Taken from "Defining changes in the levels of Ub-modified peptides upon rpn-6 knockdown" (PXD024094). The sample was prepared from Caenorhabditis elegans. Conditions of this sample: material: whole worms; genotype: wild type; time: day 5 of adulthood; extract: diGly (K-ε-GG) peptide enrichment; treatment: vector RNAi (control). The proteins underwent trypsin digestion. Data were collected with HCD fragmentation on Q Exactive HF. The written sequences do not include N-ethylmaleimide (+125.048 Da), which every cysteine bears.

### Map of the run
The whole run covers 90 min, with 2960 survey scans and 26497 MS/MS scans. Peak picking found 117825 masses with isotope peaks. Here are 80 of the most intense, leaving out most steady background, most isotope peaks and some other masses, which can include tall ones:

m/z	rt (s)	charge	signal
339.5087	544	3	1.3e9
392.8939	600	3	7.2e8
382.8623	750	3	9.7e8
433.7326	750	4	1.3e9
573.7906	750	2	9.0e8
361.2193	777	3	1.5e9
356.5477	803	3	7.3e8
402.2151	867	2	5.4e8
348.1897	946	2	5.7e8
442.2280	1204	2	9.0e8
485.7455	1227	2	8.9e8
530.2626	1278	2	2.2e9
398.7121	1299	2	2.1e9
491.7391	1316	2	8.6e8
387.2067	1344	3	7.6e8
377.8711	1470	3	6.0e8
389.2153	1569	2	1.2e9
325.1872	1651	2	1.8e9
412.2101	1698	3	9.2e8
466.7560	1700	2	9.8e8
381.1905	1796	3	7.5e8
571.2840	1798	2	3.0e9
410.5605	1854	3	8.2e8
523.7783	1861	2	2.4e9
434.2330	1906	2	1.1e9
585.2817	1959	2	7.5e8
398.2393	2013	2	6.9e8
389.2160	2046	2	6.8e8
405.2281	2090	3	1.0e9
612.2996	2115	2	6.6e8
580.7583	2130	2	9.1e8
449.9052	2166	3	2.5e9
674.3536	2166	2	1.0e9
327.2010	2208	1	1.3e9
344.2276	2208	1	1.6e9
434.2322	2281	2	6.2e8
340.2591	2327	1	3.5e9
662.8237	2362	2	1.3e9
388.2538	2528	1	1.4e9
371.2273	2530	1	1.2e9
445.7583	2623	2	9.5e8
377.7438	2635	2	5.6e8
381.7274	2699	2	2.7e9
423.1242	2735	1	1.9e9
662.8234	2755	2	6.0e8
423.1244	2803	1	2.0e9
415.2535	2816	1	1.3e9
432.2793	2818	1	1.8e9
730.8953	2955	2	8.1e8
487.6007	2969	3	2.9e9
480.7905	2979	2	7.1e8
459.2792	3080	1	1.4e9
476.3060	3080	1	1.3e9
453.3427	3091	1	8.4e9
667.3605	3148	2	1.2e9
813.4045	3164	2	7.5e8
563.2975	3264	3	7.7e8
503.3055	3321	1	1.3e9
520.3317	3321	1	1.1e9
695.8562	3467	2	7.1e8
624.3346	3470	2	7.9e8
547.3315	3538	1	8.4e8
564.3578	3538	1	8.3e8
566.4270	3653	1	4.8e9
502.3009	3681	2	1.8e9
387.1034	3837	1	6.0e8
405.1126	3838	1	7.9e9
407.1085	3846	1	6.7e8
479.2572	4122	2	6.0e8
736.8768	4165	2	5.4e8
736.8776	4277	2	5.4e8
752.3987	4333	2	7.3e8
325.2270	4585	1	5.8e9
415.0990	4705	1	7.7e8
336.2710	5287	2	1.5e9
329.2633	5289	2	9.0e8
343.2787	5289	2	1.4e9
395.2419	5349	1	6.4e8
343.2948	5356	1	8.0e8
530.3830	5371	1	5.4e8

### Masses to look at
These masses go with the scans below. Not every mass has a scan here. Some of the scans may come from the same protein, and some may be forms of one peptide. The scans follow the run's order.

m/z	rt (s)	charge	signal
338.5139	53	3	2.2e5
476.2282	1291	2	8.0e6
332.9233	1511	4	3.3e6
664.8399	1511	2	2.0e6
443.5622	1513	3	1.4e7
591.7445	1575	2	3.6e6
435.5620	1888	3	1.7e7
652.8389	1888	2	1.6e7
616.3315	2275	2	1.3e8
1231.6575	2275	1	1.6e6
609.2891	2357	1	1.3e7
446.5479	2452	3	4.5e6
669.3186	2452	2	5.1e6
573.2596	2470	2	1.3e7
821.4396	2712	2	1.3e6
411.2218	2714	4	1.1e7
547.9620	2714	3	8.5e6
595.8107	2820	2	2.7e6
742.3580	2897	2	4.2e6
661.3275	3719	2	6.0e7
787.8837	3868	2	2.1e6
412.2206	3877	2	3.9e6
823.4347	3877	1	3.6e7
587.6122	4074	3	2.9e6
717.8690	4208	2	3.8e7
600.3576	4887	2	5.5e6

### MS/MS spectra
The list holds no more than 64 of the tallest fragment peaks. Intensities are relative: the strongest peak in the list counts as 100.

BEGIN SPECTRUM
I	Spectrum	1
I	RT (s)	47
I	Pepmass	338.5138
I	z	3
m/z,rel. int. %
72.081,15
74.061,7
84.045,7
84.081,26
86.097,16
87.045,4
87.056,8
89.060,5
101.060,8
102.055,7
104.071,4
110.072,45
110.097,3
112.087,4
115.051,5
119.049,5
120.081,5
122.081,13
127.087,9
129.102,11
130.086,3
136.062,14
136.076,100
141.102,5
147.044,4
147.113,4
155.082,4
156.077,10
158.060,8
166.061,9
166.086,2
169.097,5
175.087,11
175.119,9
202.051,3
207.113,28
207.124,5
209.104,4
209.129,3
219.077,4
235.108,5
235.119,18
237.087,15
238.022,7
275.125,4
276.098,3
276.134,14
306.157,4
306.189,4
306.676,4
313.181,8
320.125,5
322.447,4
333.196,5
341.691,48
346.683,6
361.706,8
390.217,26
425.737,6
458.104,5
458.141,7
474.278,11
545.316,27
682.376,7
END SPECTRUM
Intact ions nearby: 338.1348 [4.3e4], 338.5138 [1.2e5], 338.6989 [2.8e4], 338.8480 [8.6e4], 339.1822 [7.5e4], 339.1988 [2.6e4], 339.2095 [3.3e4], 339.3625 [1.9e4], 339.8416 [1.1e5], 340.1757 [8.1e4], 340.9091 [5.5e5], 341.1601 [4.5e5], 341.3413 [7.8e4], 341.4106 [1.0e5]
Ranked matches: {"YAPHAGK[GG]R": 0.99}
Source protein: Probable voltage-dependent anion-selective channel (vdac-1, Q21752)
Peaks accounted for: 175.12 is y1 +R | 474.28 is y3 +GK[GG] | 545.32 is y4 +A | 682.38 is y5 +H | 341.69 is y5^2 | 390.22 is y6^2 +P | 425.74 is y7^2 +A | 235.11 is b2 +YA | 207.11 is a2 | 141.10 is int. AP-CO | 169.10 is int. AP | 207.12 is int. PH-CO | 209.10 is int. HA | 235.12 is int. PH | 306.16 is int. APH | 110.07 is immonium H | 112.09 is immonium R-NH3 | 136.08 is immonium Y

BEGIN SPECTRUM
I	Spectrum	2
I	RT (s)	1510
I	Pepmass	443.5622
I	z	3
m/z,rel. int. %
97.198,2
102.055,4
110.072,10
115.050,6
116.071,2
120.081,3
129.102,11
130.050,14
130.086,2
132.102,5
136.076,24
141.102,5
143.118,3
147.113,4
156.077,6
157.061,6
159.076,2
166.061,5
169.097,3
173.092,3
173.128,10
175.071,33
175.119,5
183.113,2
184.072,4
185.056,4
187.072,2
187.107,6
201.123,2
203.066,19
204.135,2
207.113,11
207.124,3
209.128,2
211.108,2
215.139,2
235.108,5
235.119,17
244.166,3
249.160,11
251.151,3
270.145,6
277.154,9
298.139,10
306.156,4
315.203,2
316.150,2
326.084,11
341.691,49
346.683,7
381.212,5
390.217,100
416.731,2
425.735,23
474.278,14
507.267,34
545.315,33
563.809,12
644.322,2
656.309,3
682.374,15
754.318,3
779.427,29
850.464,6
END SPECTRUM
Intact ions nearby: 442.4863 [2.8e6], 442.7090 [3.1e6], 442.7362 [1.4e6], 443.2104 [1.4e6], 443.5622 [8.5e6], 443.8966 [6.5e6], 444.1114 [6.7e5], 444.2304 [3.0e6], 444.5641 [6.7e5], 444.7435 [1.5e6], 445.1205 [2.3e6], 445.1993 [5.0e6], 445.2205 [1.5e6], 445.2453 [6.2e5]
Relative to scan 1, this peptide measures about 315.15 Da heavier. Shared peaks include that scan's y1, y3, y4, y5, y5^2, y6^2 and y7^2.
Ranked matches: {"DSLYAPHAGK[GG]R": 0.99}
Source protein: Probable voltage-dependent anion-selective channel (vdac-1, Q21752)
Peaks accounted for: 175.12 is y1 +R | 474.28 is y3 +GK[GG] | 545.32 is y4 +A | 682.37 is y5 +H | 341.69 is y5^2 | 779.43 is y6 +P | 390.22 is y6^2 | 850.46 is y7 +A | 425.74 is y7^2 | 507.27 is y8^2 +Y | 563.81 is y9^2 +L | 203.07 is b2 +DS | 316.15 is b3 +L | 185.06 is b2-H2O | 298.14 is b3-H2O | 175.07 is a2 | 141.10 is int. AP-CO | 169.10 is int. AP | 173.13 is int. SL-CO | 183.11 is int. SL-H2O | 201.12 is int. SL | 207.11 is int. YA-CO | 207.12 is int. PH-CO | 235.11 is int. YA | 235.12 is int. PH | 249.16 is int. LY-CO | 277.15 is int. LY | 306.16 is int. APH | 110.07 is immonium H | 136.08 is immonium Y

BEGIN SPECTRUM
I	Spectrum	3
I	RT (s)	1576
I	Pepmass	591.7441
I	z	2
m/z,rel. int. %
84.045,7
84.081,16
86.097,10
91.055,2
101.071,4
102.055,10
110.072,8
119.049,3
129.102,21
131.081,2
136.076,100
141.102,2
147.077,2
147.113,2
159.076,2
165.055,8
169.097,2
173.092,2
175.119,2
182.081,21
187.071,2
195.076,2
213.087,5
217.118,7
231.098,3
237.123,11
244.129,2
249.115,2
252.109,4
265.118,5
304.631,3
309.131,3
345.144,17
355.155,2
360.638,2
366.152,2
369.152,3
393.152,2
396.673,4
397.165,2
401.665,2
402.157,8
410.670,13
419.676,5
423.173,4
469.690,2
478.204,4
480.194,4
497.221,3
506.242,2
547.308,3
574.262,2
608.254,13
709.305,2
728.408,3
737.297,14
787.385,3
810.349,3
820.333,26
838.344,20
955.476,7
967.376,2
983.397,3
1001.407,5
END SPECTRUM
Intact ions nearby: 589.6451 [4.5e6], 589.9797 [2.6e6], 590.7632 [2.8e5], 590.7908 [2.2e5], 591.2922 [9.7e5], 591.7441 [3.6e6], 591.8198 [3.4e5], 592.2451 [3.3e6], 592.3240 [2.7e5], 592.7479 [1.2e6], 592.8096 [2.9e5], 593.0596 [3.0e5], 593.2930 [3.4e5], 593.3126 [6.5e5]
Ranked matches: {"GGHGGGGQETYY": 0.99}
Source protein: Protein pat-12 (pat-12, Q95QA6)
Peaks accounted for: 182.08 is y1 +Y | 345.14 is y2 +Y | 252.11 is b3 +GGH | 309.13 is b4 +G | 366.15 is b5 +G | 423.17 is b6 +G | 480.19 is b7 +G | 608.25 is b8 +Q | 304.63 is b8^2 | 737.30 is b9 +E | 369.15 is b9^2 | 838.34 is b10 +T | 419.68 is b10^2 | 1001.41 is b11 +Y | 360.64 is b9-NH3^2 | 820.33 is b10-H2O | 410.67 is b10-H2O^2 | 983.40 is b11-H2O | 709.31 is a9 | 810.35 is a10 | 213.09 is int. ET-H2O | 231.10 is int. ET | 237.12 is int. TY-CO | 265.12 is int. TY | 84.05 is immonium E-H2O | 101.07 is immonium Q | 102.06 is immonium E | 110.07 is immonium H | 136.08 is immonium Y

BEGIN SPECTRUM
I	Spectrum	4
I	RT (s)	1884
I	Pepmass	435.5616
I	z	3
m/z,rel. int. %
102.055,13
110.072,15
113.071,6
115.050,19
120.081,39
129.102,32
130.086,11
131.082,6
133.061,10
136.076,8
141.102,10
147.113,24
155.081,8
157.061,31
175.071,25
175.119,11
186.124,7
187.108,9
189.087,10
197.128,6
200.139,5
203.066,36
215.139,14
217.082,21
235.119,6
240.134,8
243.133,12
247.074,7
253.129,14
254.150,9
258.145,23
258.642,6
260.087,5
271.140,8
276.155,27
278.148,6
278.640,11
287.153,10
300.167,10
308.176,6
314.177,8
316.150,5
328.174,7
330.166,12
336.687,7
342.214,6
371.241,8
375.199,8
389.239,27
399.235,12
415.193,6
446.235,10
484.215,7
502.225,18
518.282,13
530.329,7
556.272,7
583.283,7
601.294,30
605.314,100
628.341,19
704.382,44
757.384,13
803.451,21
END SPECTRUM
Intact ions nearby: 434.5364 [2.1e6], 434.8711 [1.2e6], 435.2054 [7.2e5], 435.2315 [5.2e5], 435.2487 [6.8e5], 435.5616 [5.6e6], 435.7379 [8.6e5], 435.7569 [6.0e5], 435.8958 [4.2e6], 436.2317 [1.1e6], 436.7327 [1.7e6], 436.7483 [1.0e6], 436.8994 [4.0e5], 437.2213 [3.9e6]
Ranked matches: {"SDGK[GG]VVSEIEK": 0.99}
Source protein: Small ribosomal subunit protein eS7 (rps-7, Q23312)
Peaks accounted for: 147.11 is y1 +K | 276.16 is y2 +E | 389.24 is y3 +I | 518.28 is y4 +E | 605.31 is y5 +S | 704.38 is y6 +V | 803.45 is y7 +V | 203.07 is b2 +SD | 260.09 is b3 +G | 502.23 is b4 +K[GG] | 601.29 is b5 +V | 129.10 is y1-H2O | 130.09 is y1-NH3 | 258.15 is y2-H2O | 484.22 is b4-H2O | 583.28 is b5-H2O | 175.07 is a2 | 187.11 is int. VS | 189.09 is int. SE-CO | 215.14 is int. EI-CO | 217.08 is int. SE | 243.13 is int. EI | 300.17 is int. GK[GG] | 316.15 is int. VSE | 330.17 is int. SEI | 342.21 is int. K[GG]V | 399.24 is int. GK[GG]V | 415.19 is int. DGK[GG] | 102.06 is immonium E

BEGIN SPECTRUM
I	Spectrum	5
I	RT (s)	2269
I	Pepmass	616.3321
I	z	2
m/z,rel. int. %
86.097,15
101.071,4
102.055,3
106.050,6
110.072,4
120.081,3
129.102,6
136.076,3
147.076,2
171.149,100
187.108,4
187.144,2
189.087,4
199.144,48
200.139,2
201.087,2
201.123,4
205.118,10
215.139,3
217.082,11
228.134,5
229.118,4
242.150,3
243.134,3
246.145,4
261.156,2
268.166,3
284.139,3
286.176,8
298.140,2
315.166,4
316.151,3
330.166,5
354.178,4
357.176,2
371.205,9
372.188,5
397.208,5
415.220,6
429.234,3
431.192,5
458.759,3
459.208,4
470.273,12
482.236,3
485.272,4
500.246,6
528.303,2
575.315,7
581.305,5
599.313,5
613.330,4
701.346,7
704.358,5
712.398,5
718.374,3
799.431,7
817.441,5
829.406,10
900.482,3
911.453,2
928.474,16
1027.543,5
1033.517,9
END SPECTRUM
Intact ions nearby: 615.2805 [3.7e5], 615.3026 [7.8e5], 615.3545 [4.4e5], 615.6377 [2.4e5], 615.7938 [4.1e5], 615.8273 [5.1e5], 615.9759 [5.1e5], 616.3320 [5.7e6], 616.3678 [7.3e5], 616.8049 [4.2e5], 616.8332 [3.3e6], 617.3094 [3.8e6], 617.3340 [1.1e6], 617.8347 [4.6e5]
Ranked matches: {"VVSEIEK[GG]QVS": 0.99}
Source protein: Small ribosomal subunit protein eS7 (rps-7, Q23312)
Peaks accounted for: 106.05 is y1 +S | 205.12 is y2 +V | 575.32 is y4 +K[GG]Q | 704.36 is y5 +E | 817.44 is y6 +I | 1033.52 is y8 +SE | 199.14 is b2 +VV | 286.18 is b3 +S | 415.22 is b4 +E | 528.30 is b5 +I | 1027.54 is b8 +EK[GG]Q | 187.11 is y2-H2O | 315.17 is y3-H2O | 316.15 is y3-NH3 | 799.43 is y6-H2O | 928.47 is y7-H2O | 268.17 is b3-H2O | 397.21 is b4-H2O | 171.15 is a2 | 189.09 is int. SE-CO | 200.14 is int. QV-CO | 215.14 is int. EI-CO | 217.08 is int. SE | 228.13 is int. QV | 243.13 is int. EI | 330.17 is int. SEI | 354.18 is int. EK[GG]-H2O | 371.21 is int. K[GG]Q | 372.19 is int. EK[GG] | 429.23 is int. VSEI | 459.21 is int. SEIE | 470.27 is int. K[GG]QV | 482.24 is int. EK[GG]Q-H2O | 485.27 is int. IEK[GG] | 500.25 is int. EK[GG]Q | 599.31 is int. EK[GG]QV | 613.33 is int. IEK[GG]Q | 86.10 is immonium L/I | 101.07 is immonium Q | 102.06 is immonium E

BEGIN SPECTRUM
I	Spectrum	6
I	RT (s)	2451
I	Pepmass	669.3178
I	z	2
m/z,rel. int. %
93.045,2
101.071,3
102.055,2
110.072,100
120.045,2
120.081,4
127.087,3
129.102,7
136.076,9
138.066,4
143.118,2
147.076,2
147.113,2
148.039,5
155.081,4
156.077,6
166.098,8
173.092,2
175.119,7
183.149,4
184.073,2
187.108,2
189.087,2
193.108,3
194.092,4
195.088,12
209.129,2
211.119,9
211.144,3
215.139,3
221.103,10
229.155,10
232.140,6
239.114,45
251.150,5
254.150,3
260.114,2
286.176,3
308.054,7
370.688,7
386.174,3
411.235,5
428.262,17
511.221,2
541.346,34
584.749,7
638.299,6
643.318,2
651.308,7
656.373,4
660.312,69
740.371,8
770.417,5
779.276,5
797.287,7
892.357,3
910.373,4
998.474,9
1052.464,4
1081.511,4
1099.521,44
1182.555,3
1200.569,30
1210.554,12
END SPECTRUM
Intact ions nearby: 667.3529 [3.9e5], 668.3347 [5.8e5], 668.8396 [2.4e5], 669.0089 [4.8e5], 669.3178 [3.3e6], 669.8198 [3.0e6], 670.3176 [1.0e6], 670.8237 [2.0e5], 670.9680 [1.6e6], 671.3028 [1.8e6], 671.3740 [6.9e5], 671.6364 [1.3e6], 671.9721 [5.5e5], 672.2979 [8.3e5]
Ranked matches: {"HTTCNDLPVGR": 0.99}
Source protein: Probable peroxiredoxin prdx-3 (prdx-3, Q21824)
Peaks accounted for: 175.12 is y1 +R | 232.14 is y2 +G | 428.26 is y4 +PV | 541.35 is y5 +L | 656.37 is y6 +D | 770.42 is y7 +N | 998.47 is y8 +C | 1099.52 is y9 +T | 1200.57 is y10 +T | 239.11 is b2 +HT | 797.29 is b6 | 910.37 is b7 +L | 411.24 is y4-NH3 | 1081.51 is y9-H2O | 1182.56 is y10-H2O | 221.10 is b2-H2O | 779.28 is b6-H2O | 892.36 is b7-H2O | 211.12 is a2 | 660.31 is p-H2O^2 | 183.15 is int. LP-CO | 211.14 is int. LP | 254.15 is int. PVG | 110.07 is immonium H

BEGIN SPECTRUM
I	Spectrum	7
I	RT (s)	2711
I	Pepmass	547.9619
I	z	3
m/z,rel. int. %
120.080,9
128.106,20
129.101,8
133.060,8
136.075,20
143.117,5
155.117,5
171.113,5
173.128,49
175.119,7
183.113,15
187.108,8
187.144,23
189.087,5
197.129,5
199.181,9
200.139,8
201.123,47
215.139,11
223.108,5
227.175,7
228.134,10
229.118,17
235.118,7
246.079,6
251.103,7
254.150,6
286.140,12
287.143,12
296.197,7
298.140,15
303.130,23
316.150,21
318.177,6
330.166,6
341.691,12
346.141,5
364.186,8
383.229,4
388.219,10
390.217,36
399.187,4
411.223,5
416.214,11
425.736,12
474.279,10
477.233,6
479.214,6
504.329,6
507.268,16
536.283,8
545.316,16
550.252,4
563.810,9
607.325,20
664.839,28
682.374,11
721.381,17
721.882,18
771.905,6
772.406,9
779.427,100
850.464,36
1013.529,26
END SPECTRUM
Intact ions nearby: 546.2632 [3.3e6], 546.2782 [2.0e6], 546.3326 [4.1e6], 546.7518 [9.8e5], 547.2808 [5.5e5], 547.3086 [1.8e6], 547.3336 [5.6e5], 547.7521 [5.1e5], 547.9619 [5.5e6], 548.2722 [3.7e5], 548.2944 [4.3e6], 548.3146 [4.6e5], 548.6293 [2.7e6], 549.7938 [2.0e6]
Relative to scan 2, this peptide measures about 313.20 Da heavier. Shared peaks include that scan's y5, y5^2, y6, y6^2, y7, y7^2, y8^2 and y9^2.
Ranked matches: {"VTLDSLYAPHAGK[GG]R": 0.99}
Source protein: Probable voltage-dependent anion-selective channel (vdac-1, Q21752)
Peaks accounted for: 175.12 is y1 +R | 474.28 is y3 +GK[GG] | 545.32 is y4 +A | 682.37 is y5 +H | 341.69 is y5^2 | 779.43 is y6 +P | 390.22 is y6^2 | 850.46 is y7 +A | 425.74 is y7^2 | 1013.53 is y8 +Y | 507.27 is y8^2 | 563.81 is y9^2 +L | 607.33 is y10^2 +S | 664.84 is y11^2 +D | 721.38 is y12^2 +L | 771.91 is y13^2 +T | 201.12 is b2 +VT | 183.11 is b2-H2O | 296.20 is b3-H2O | 411.22 is b4-H2O | 173.13 is a2 | 187.14 is int. TL-CO | 197.13 is int. TL-H2O | 215.14 is int. TL | 229.12 is int. LD | 235.12 is int. PH | 298.14 is int. LDS-H2O | 316.15 is int. LDS | 330.17 is int. TLD | 364.19 is int. SLY | 479.21 is int. DSLY | 136.08 is immonium Y | 721.88 is y12^2 13C | 772.41 is y13^2 13C

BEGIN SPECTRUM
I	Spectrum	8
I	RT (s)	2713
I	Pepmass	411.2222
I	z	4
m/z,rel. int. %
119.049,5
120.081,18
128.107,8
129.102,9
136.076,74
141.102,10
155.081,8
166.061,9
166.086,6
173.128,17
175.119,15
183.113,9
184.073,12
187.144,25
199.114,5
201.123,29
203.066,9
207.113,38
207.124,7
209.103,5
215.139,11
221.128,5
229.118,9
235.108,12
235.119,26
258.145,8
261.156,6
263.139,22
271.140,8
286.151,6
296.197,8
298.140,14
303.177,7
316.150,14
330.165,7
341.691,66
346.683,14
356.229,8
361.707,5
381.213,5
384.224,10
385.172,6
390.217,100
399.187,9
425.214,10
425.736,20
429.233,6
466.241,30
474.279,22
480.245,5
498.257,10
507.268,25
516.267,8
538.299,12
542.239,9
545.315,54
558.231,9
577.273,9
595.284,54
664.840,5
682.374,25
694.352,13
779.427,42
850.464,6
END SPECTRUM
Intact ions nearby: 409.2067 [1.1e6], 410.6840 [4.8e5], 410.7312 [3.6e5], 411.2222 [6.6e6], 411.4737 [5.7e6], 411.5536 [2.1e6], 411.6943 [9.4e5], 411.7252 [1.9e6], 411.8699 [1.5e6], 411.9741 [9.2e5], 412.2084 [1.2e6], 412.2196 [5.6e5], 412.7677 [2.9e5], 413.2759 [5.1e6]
Same neutral mass as scan 7, at another charge and at about the same time. The peaks in common include that scan's y5, y5^2, y6, y6^2, y7, y7^2, y8^2 and y11^2.
Ranked matches: {"VTLDSLYAPHAGK[GG]R": 0.99}
Source protein: Probable voltage-dependent anion-selective channel (vdac-1, Q21752)
Peaks accounted for: 175.12 is y1 +R | 474.28 is y3 +GK[GG] | 545.32 is y4 +A | 682.37 is y5 +H | 341.69 is y5^2 | 779.43 is y6 +P | 390.22 is y6^2 | 850.46 is y7 +A | 425.74 is y7^2 | 507.27 is y8^2 +Y | 664.84 is y11^2 +DSL | 201.12 is b2 +VT | 429.23 is b4 +LD | 516.27 is b5 +S | 183.11 is b2-H2O | 296.20 is b3-H2O | 498.26 is b5-H2O | 173.13 is a2 | 187.14 is int. TL-CO | 203.07 is int. DS | 207.11 is int. YA-CO | 207.12 is int. PH-CO | 209.10 is int. HA | 215.14 is int. TL | 229.12 is int. LD | 235.11 is int. YA | 235.12 is int. PH | 298.14 is int. LDS-H2O | 316.15 is int. LDS | 330.17 is int. TLD | 136.08 is immonium Y

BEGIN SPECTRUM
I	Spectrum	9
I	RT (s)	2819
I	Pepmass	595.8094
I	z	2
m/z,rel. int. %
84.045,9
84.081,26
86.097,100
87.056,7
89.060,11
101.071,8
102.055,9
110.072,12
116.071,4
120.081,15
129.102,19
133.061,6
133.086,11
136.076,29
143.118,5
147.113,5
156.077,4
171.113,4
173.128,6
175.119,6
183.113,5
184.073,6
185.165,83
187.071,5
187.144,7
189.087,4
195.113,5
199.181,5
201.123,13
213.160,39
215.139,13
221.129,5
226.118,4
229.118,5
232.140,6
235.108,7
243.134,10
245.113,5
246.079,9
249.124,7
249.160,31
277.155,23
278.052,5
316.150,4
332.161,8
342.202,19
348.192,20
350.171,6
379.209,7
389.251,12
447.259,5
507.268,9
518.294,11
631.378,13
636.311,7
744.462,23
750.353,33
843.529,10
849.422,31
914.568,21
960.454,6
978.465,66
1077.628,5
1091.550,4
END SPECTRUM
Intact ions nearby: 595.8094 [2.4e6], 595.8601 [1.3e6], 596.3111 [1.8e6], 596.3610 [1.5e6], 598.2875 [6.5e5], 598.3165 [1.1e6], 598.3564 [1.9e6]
Ranked matches: {"VIEVNEQFGR": 0.90}
Source protein: Probable voltage-dependent anion-selective channel (vdac-1, Q21752)
Peaks accounted for: 175.12 is y1 +R | 232.14 is y2 +G | 379.21 is y3 +F | 507.27 is y4 +Q | 636.31 is y5 +E | 750.35 is y6 +N | 849.42 is y7 +V | 978.47 is y8 +E | 1091.55 is y9 +I | 213.16 is b2 +VI | 342.20 is b3 +E | 960.45 is y8-H2O | 185.17 is a2 | 201.12 is int. EV-CO | 215.14 is int. IE-CO | 229.12 is int. EV | 243.13 is int. IE | 84.05 is immonium E-H2O | 86.10 is immonium L/I | 87.06 is immonium N | 101.07 is immonium Q | 102.06 is immonium E | 120.08 is immonium F

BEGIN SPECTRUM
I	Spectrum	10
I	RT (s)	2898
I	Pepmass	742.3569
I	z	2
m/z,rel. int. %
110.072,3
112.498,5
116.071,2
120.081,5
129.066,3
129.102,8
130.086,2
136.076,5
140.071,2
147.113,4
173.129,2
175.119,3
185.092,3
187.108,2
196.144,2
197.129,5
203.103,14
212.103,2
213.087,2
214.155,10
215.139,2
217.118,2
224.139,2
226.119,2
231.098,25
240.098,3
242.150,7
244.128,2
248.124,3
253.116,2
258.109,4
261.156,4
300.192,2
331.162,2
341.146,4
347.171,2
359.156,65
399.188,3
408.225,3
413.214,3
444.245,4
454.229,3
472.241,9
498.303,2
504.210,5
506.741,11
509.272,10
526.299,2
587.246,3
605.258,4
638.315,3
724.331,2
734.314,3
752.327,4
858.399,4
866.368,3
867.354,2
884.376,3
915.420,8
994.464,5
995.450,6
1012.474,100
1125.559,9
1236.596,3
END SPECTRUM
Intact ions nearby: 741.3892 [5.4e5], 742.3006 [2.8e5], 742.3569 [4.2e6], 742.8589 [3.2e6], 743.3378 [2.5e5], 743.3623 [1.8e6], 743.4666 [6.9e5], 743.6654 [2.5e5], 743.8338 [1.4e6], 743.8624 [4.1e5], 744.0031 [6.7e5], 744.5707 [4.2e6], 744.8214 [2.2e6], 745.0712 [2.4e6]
Ranked matches: {"TEQLPGGYETFNK": 0.99}
Source protein: Protein pat-12 (pat-12, Q95QA6)
Peaks accounted for: 147.11 is y1 +K | 261.16 is y2 +N | 408.23 is y3 +F | 509.27 is y4 +T | 638.32 is y5 +E | 858.40 is y7 +GY | 915.42 is y8 +G | 1012.47 is y9 +P | 506.74 is y9^2 | 1125.56 is y10 +L | 231.10 is b2 +TE | 359.16 is b3 +Q | 472.24 is b4 +L | 129.10 is y1-H2O | 130.09 is y1-NH3 | 244.13 is y2-NH3 | 994.46 is y9-H2O | 995.45 is y9-NH3 | 1236.60 is y11-NH3 | 213.09 is b2-H2O | 341.15 is b3-H2O | 454.23 is b4-H2O | 203.10 is a2 | 331.16 is a3 | 444.25 is a4 | 212.10 is int. PGG | 214.16 is int. QL-CO | 240.10 is int. EQ-H2O | 242.15 is int. QL | 258.11 is int. EQ | 504.21 is int. PGGYE | 605.26 is int. PGGYET | 120.08 is immonium F | 136.08 is immonium Y

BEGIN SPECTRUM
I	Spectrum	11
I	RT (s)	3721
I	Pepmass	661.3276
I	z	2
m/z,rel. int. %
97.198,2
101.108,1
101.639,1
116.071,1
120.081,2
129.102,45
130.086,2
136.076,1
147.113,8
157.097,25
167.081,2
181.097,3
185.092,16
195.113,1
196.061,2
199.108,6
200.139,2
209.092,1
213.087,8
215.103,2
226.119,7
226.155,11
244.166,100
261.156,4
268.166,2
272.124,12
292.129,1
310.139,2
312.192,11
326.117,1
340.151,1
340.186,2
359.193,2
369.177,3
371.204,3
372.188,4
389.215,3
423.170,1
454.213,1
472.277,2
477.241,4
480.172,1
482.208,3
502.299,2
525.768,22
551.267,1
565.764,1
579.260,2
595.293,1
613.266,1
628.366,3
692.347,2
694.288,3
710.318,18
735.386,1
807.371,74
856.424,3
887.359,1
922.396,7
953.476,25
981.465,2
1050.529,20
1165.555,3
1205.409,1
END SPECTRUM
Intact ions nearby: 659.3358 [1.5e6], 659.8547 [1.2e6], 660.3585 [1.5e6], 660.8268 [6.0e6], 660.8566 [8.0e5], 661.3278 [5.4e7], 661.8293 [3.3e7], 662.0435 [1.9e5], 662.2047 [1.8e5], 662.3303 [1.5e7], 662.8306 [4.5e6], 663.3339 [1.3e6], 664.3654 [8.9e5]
Ranked matches: {"GVDPPCGVLDPK": 0.99}
Source protein: Major sperm protein 33 (msp-33, P53019) (or a close relative)
Peaks accounted for: 147.11 is y1 +K | 244.17 is y2 +P | 359.19 is y3 +D | 472.28 is y4 +L | 628.37 is y6 +GV | 856.42 is y7 +C | 953.48 is y8 +P | 477.24 is y8^2 | 1050.53 is y9 +P | 525.77 is y9^2 | 1165.56 is y10 +D | 157.10 is b2 +GV | 272.12 is b3 +D | 369.18 is b4 +P | 694.29 is b6 +PC | 130.09 is y1-NH3 | 226.16 is y2-H2O | 129.10 is a2 | 185.09 is int. DP-CO | 195.11 is int. PP | 213.09 is int. DP | 215.10 is int. VD | 310.14 is int. DPP | 326.12 is int. PC | 423.17 is int. PPC | 482.21 is int. PCGV | 579.26 is int. PPCGV | 595.29 is int. PCGVL | 692.35 is int. PPCGVL | 710.32 is int. PCGVLD | 101.11 is immonium K

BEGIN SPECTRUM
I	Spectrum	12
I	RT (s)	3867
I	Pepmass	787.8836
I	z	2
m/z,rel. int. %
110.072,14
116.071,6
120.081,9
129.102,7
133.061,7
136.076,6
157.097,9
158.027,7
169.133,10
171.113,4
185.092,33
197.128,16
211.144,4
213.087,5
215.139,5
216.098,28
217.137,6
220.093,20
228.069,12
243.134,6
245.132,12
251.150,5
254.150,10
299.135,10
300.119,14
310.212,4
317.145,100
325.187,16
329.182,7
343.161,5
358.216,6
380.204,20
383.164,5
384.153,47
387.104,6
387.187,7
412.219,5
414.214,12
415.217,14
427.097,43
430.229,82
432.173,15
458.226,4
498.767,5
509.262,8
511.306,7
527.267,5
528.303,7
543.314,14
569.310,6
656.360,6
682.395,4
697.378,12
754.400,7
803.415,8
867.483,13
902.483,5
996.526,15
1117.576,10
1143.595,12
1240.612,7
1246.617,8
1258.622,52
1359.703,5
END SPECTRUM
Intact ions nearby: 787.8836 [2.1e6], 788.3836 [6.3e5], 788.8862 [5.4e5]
Ranked matches: {"HK[GG]FGLGLEFDPSN": 0.99}
Source protein: Probable voltage-dependent anion-selective channel (vdac-1, Q21752)
Peaks accounted for: 133.06 is y1 +N | 220.09 is y2 +S | 317.15 is y3 +P | 432.17 is y4 +D | 380.20 is b2 +HK[GG] | 527.27 is b3 +F | 697.38 is b5 +GL | 754.40 is b6 +G | 867.48 is b7 +L | 996.53 is b8 +E | 498.77 is b8^2 | 1143.60 is b9 +F | 1258.62 is b10 +D | 299.14 is y3-H2O | 300.12 is y3-NH3 | 509.26 is b3-H2O | 1240.61 is b10-H2O | 110.07 is immonium H | 120.08 is immonium F

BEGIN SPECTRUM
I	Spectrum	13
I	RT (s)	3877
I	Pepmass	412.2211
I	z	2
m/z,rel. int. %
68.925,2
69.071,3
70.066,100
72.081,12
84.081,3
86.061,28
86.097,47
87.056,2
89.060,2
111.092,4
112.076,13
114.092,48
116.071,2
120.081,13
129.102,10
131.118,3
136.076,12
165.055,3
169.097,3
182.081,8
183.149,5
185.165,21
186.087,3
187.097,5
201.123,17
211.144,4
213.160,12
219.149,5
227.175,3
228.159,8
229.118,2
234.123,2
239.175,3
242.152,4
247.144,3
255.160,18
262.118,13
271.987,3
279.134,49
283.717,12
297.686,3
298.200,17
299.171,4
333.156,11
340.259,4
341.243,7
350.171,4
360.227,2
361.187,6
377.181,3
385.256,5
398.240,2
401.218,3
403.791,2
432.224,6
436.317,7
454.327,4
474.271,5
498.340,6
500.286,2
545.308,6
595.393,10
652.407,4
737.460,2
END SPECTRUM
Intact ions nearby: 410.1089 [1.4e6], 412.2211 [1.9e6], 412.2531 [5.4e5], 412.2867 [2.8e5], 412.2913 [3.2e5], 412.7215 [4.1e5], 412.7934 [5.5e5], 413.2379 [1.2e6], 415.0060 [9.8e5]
Ranked matches: {"IVFNAPY": 0.95}
Source protein: Major sperm protein 33 (msp-33, P53019) (or a close relative)
Peaks accounted for: 182.08 is y1 +Y | 279.13 is y2 +P | 350.17 is y3 +A | 213.16 is b2 +IV | 360.23 is b3 +F | 474.27 is b4 +N | 545.31 is b5 +A | 185.17 is a2 | 169.10 is int. AP | 186.09 is int. NA | 219.15 is int. VF-CO | 234.12 is int. FN-CO | 247.14 is int. VF | 262.12 is int. FN | 333.16 is int. FNA | 361.19 is int. VFN | 432.22 is int. VFNA | 70.07 is immonium P | 72.08 is immonium V | 86.10 is immonium L/I | 87.06 is immonium N | 120.08 is immonium F | 136.08 is immonium Y

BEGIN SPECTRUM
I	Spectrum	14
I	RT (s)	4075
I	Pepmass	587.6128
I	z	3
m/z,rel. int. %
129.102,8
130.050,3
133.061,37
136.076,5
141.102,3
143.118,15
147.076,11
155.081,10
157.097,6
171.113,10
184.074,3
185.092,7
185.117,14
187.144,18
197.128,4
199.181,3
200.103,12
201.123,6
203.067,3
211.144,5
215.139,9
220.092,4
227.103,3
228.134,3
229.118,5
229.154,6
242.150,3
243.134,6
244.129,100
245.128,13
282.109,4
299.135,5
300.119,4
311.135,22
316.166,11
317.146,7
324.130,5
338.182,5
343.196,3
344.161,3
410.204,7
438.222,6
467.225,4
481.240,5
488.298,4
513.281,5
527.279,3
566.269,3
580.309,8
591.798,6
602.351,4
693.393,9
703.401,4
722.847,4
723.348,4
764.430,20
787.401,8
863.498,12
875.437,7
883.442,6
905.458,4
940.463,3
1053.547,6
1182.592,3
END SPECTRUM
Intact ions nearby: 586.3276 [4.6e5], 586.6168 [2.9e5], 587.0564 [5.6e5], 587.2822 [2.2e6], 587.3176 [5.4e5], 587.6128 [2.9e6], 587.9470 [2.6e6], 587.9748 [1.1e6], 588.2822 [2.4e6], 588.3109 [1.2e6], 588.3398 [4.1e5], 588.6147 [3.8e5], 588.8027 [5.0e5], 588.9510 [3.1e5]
Compared with scan 12, this peptide measures about 186.06 Da heavier. Shared peaks include that scan's y1, y2 and y3. Moved by the same mass: scan 12's b2 to 566.27 (b4 here), b5 to 883.44 (b7 here), b6 to 940.46 (b8 here), b7 to 1053.55 (b9 here), b8 to 1182.59 (b10 here).
Ranked matches: {"DAHK[GG]FGLGLEFDPSN": 0.99}
Source protein: Probable voltage-dependent anion-selective channel (vdac-1, Q21752)
Peaks accounted for: 133.06 is y1 +N | 220.09 is y2 +S | 317.15 is y3 +P | 324.13 is b3 +DAH | 566.27 is b4 +K[GG] | 883.44 is b7 +FGL | 940.46 is b8 +G | 1053.55 is b9 +L | 527.28 is b9^2 | 1182.59 is b10 +E | 591.80 is b10^2 | 722.85 is b12^2 +FD | 203.07 is y2-NH3 | 299.14 is y3-H2O | 300.12 is y3-NH3 | 723.35 is b12^2 13C

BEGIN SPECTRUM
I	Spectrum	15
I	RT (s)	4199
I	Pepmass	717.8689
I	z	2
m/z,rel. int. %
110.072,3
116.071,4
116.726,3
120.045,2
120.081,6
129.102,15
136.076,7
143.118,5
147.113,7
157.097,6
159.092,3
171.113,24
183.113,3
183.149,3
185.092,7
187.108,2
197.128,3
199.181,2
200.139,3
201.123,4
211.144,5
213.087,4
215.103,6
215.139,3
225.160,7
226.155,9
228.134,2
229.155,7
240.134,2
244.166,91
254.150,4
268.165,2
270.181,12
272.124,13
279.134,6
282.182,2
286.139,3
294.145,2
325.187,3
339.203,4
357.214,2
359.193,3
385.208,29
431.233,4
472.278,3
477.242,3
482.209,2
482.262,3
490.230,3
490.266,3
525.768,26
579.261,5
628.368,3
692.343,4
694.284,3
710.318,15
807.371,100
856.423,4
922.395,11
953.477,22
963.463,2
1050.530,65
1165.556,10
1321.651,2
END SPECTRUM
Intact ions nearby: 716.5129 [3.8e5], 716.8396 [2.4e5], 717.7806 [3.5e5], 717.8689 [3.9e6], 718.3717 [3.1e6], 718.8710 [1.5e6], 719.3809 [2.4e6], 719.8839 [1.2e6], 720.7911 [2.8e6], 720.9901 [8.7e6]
Against scan 11, this peptide measures about 113.08 Da heavier. Recurring here: scan 11's y4, y6, y7, y8, y8^2, y9, y9^2 and y10. Shifted by that mass: that scan's b2 to 270.18 (b3 here), b3 to 385.21 (b4 here), b4 to 482.26 (b5 here), b6 to 807.37 (b7 here).
Ranked matches: {"LGVDPPCGVLDPK": 0.99}
Source protein: Major sperm protein 33 (msp-33, P53019) (or a close relative)
Peaks accounted for: 147.11 is y1 +K | 244.17 is y2 +P | 359.19 is y3 +D | 472.28 is y4 +L | 628.37 is y6 +GV | 856.42 is y7 +C | 953.48 is y8 +P | 477.24 is y8^2 | 1050.53 is y9 +P | 525.77 is y9^2 | 1165.56 is y10 +D | 1321.65 is y12 +GV | 171.11 is b2 +LG | 270.18 is b3 +V | 385.21 is b4 +D | 482.26 is b5 +P | 807.37 is b7 +PC | 963.46 is b9 +GV | 129.10 is y1-H2O | 226.16 is y2-H2O | 143.12 is a2 | 357.21 is a4 | 157.10 is int. GV | 185.09 is int. DP-CO | 187.11 is int. VD-CO | 213.09 is int. DP | 215.10 is int. VD | 272.12 is int. GVD | 482.21 is int. PCGV | 579.26 is int. PPCGV | 692.34 is int. PPCGVL | 710.32 is int. PCGVLD

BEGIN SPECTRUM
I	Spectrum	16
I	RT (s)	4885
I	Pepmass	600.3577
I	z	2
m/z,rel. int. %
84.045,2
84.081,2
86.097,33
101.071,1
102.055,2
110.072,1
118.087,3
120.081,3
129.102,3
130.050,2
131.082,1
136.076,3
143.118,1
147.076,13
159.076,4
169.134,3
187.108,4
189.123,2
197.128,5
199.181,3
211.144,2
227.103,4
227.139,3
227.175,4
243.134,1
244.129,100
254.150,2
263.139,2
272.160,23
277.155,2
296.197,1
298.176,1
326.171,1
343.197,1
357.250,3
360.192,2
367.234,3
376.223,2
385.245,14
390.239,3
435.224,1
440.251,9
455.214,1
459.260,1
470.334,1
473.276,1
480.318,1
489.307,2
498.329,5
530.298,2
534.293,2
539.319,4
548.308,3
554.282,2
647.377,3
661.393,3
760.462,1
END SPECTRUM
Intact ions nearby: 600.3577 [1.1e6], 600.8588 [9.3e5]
Ranked matches: {"SAIIIYVPVPQ": 0.99}
Source protein: Small ribosomal subunit protein eS7 (rps-7, Q23312)
Peaks accounted for: 147.08 is y1 +Q | 244.13 is y2 +P | 343.20 is y3 +V | 440.25 is y4 +P | 539.32 is y5 +V | 159.08 is b2 +SA | 272.16 is b3 +I | 385.25 is b4 +I | 498.33 is b5 +I | 661.39 is b6 +Y | 760.46 is b7 +V | 130.05 is y1-NH3 | 227.10 is y2-NH3 | 326.17 is y3-NH3 | 254.15 is b3-H2O | 367.23 is b4-H2O | 480.32 is b5-H2O | 131.08 is a2 | 357.25 is a4 | 470.33 is a5 | 169.13 is int. VP-CO | 197.13 is int. VP | 199.18 is int. II-CO | 227.18 is int. II | 263.14 is int. YV | 277.16 is int. IY | 296.20 is int. VPV | 360.19 is int. YVP | 376.22 is int. IYV | 390.24 is int. IIY | 459.26 is int. YVPV | 473.28 is int. IYVP | 489.31 is int. IIYV | 84.05 is immonium Q-NH3 | 86.10 is immonium L/I | 101.07 is immonium Q | 136.08 is immonium Y

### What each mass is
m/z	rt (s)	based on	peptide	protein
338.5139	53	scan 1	YAPHAGK[GG]R	vdac-1
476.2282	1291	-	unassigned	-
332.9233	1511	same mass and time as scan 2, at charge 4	DSLYAPHAGK[GG]R	vdac-1
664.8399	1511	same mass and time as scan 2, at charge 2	DSLYAPHAGK[GG]R	vdac-1
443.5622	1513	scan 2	DSLYAPHAGK[GG]R	vdac-1
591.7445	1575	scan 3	GGHGGGGQETYY	pat-12
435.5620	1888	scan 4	SDGK[GG]VVSEIEK	rps-7
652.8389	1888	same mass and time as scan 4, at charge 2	SDGK[GG]VVSEIEK	rps-7
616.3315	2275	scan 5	VVSEIEK[GG]QVS	rps-7
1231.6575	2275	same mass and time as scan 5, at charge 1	VVSEIEK[GG]QVS	rps-7
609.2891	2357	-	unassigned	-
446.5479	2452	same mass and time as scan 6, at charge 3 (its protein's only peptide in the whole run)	HTTCNDLPVGR	prdx-3 (rests on one peptide)
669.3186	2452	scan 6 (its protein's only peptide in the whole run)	HTTCNDLPVGR	prdx-3 (rests on one peptide)
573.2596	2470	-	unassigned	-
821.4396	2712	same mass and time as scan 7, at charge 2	VTLDSLYAPHAGK[GG]R	vdac-1
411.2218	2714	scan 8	VTLDSLYAPHAGK[GG]R	vdac-1
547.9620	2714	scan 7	VTLDSLYAPHAGK[GG]R	vdac-1
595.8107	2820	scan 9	VIEVNEQFGR	vdac-1
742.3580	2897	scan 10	TEQLPGGYETFNK	pat-12
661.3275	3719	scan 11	GVDPPCGVLDPK	msp-33 (or a close relative)
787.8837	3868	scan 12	HK[GG]FGLGLEFDPSN	vdac-1
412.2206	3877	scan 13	IVFNAPY	msp-33 (or a close relative)
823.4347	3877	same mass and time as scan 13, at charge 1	IVFNAPY	msp-33 (or a close relative)
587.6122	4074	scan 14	DAHK[GG]FGLGLEFDPSN	vdac-1
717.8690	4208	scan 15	LGVDPPCGVLDPK	msp-33 (or a close relative)
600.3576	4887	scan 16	SAIIIYVPVPQ	rps-7

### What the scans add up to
- Scans 1, 2, 7, 8, 9, 12 and 14: 6 peptides of Probable voltage-dependent anion-selective channel (vdac-1, Q21752). These scans cover residues 85-94, 98-111 and 269-283 of its 283 residues.
- Scans 3 and 10: 2 peptides of Protein pat-12 (pat-12, Q95QA6). These scans cover residues 421-432 and 610-622 of its 663 residues.
- Scans 4, 5 and 16: 3 peptides of Small ribosomal subunit protein eS7 (rps-7, Q23312). These scans cover residues 11-24 and 57-67 of its 194 residues.
- Scans 11, 13 and 15: 3 peptides of Major sperm protein 33 (msp-33, P53019). These scans cover residues 18-24 and 54-66 of its 127 residues. Each could also come from a close relative.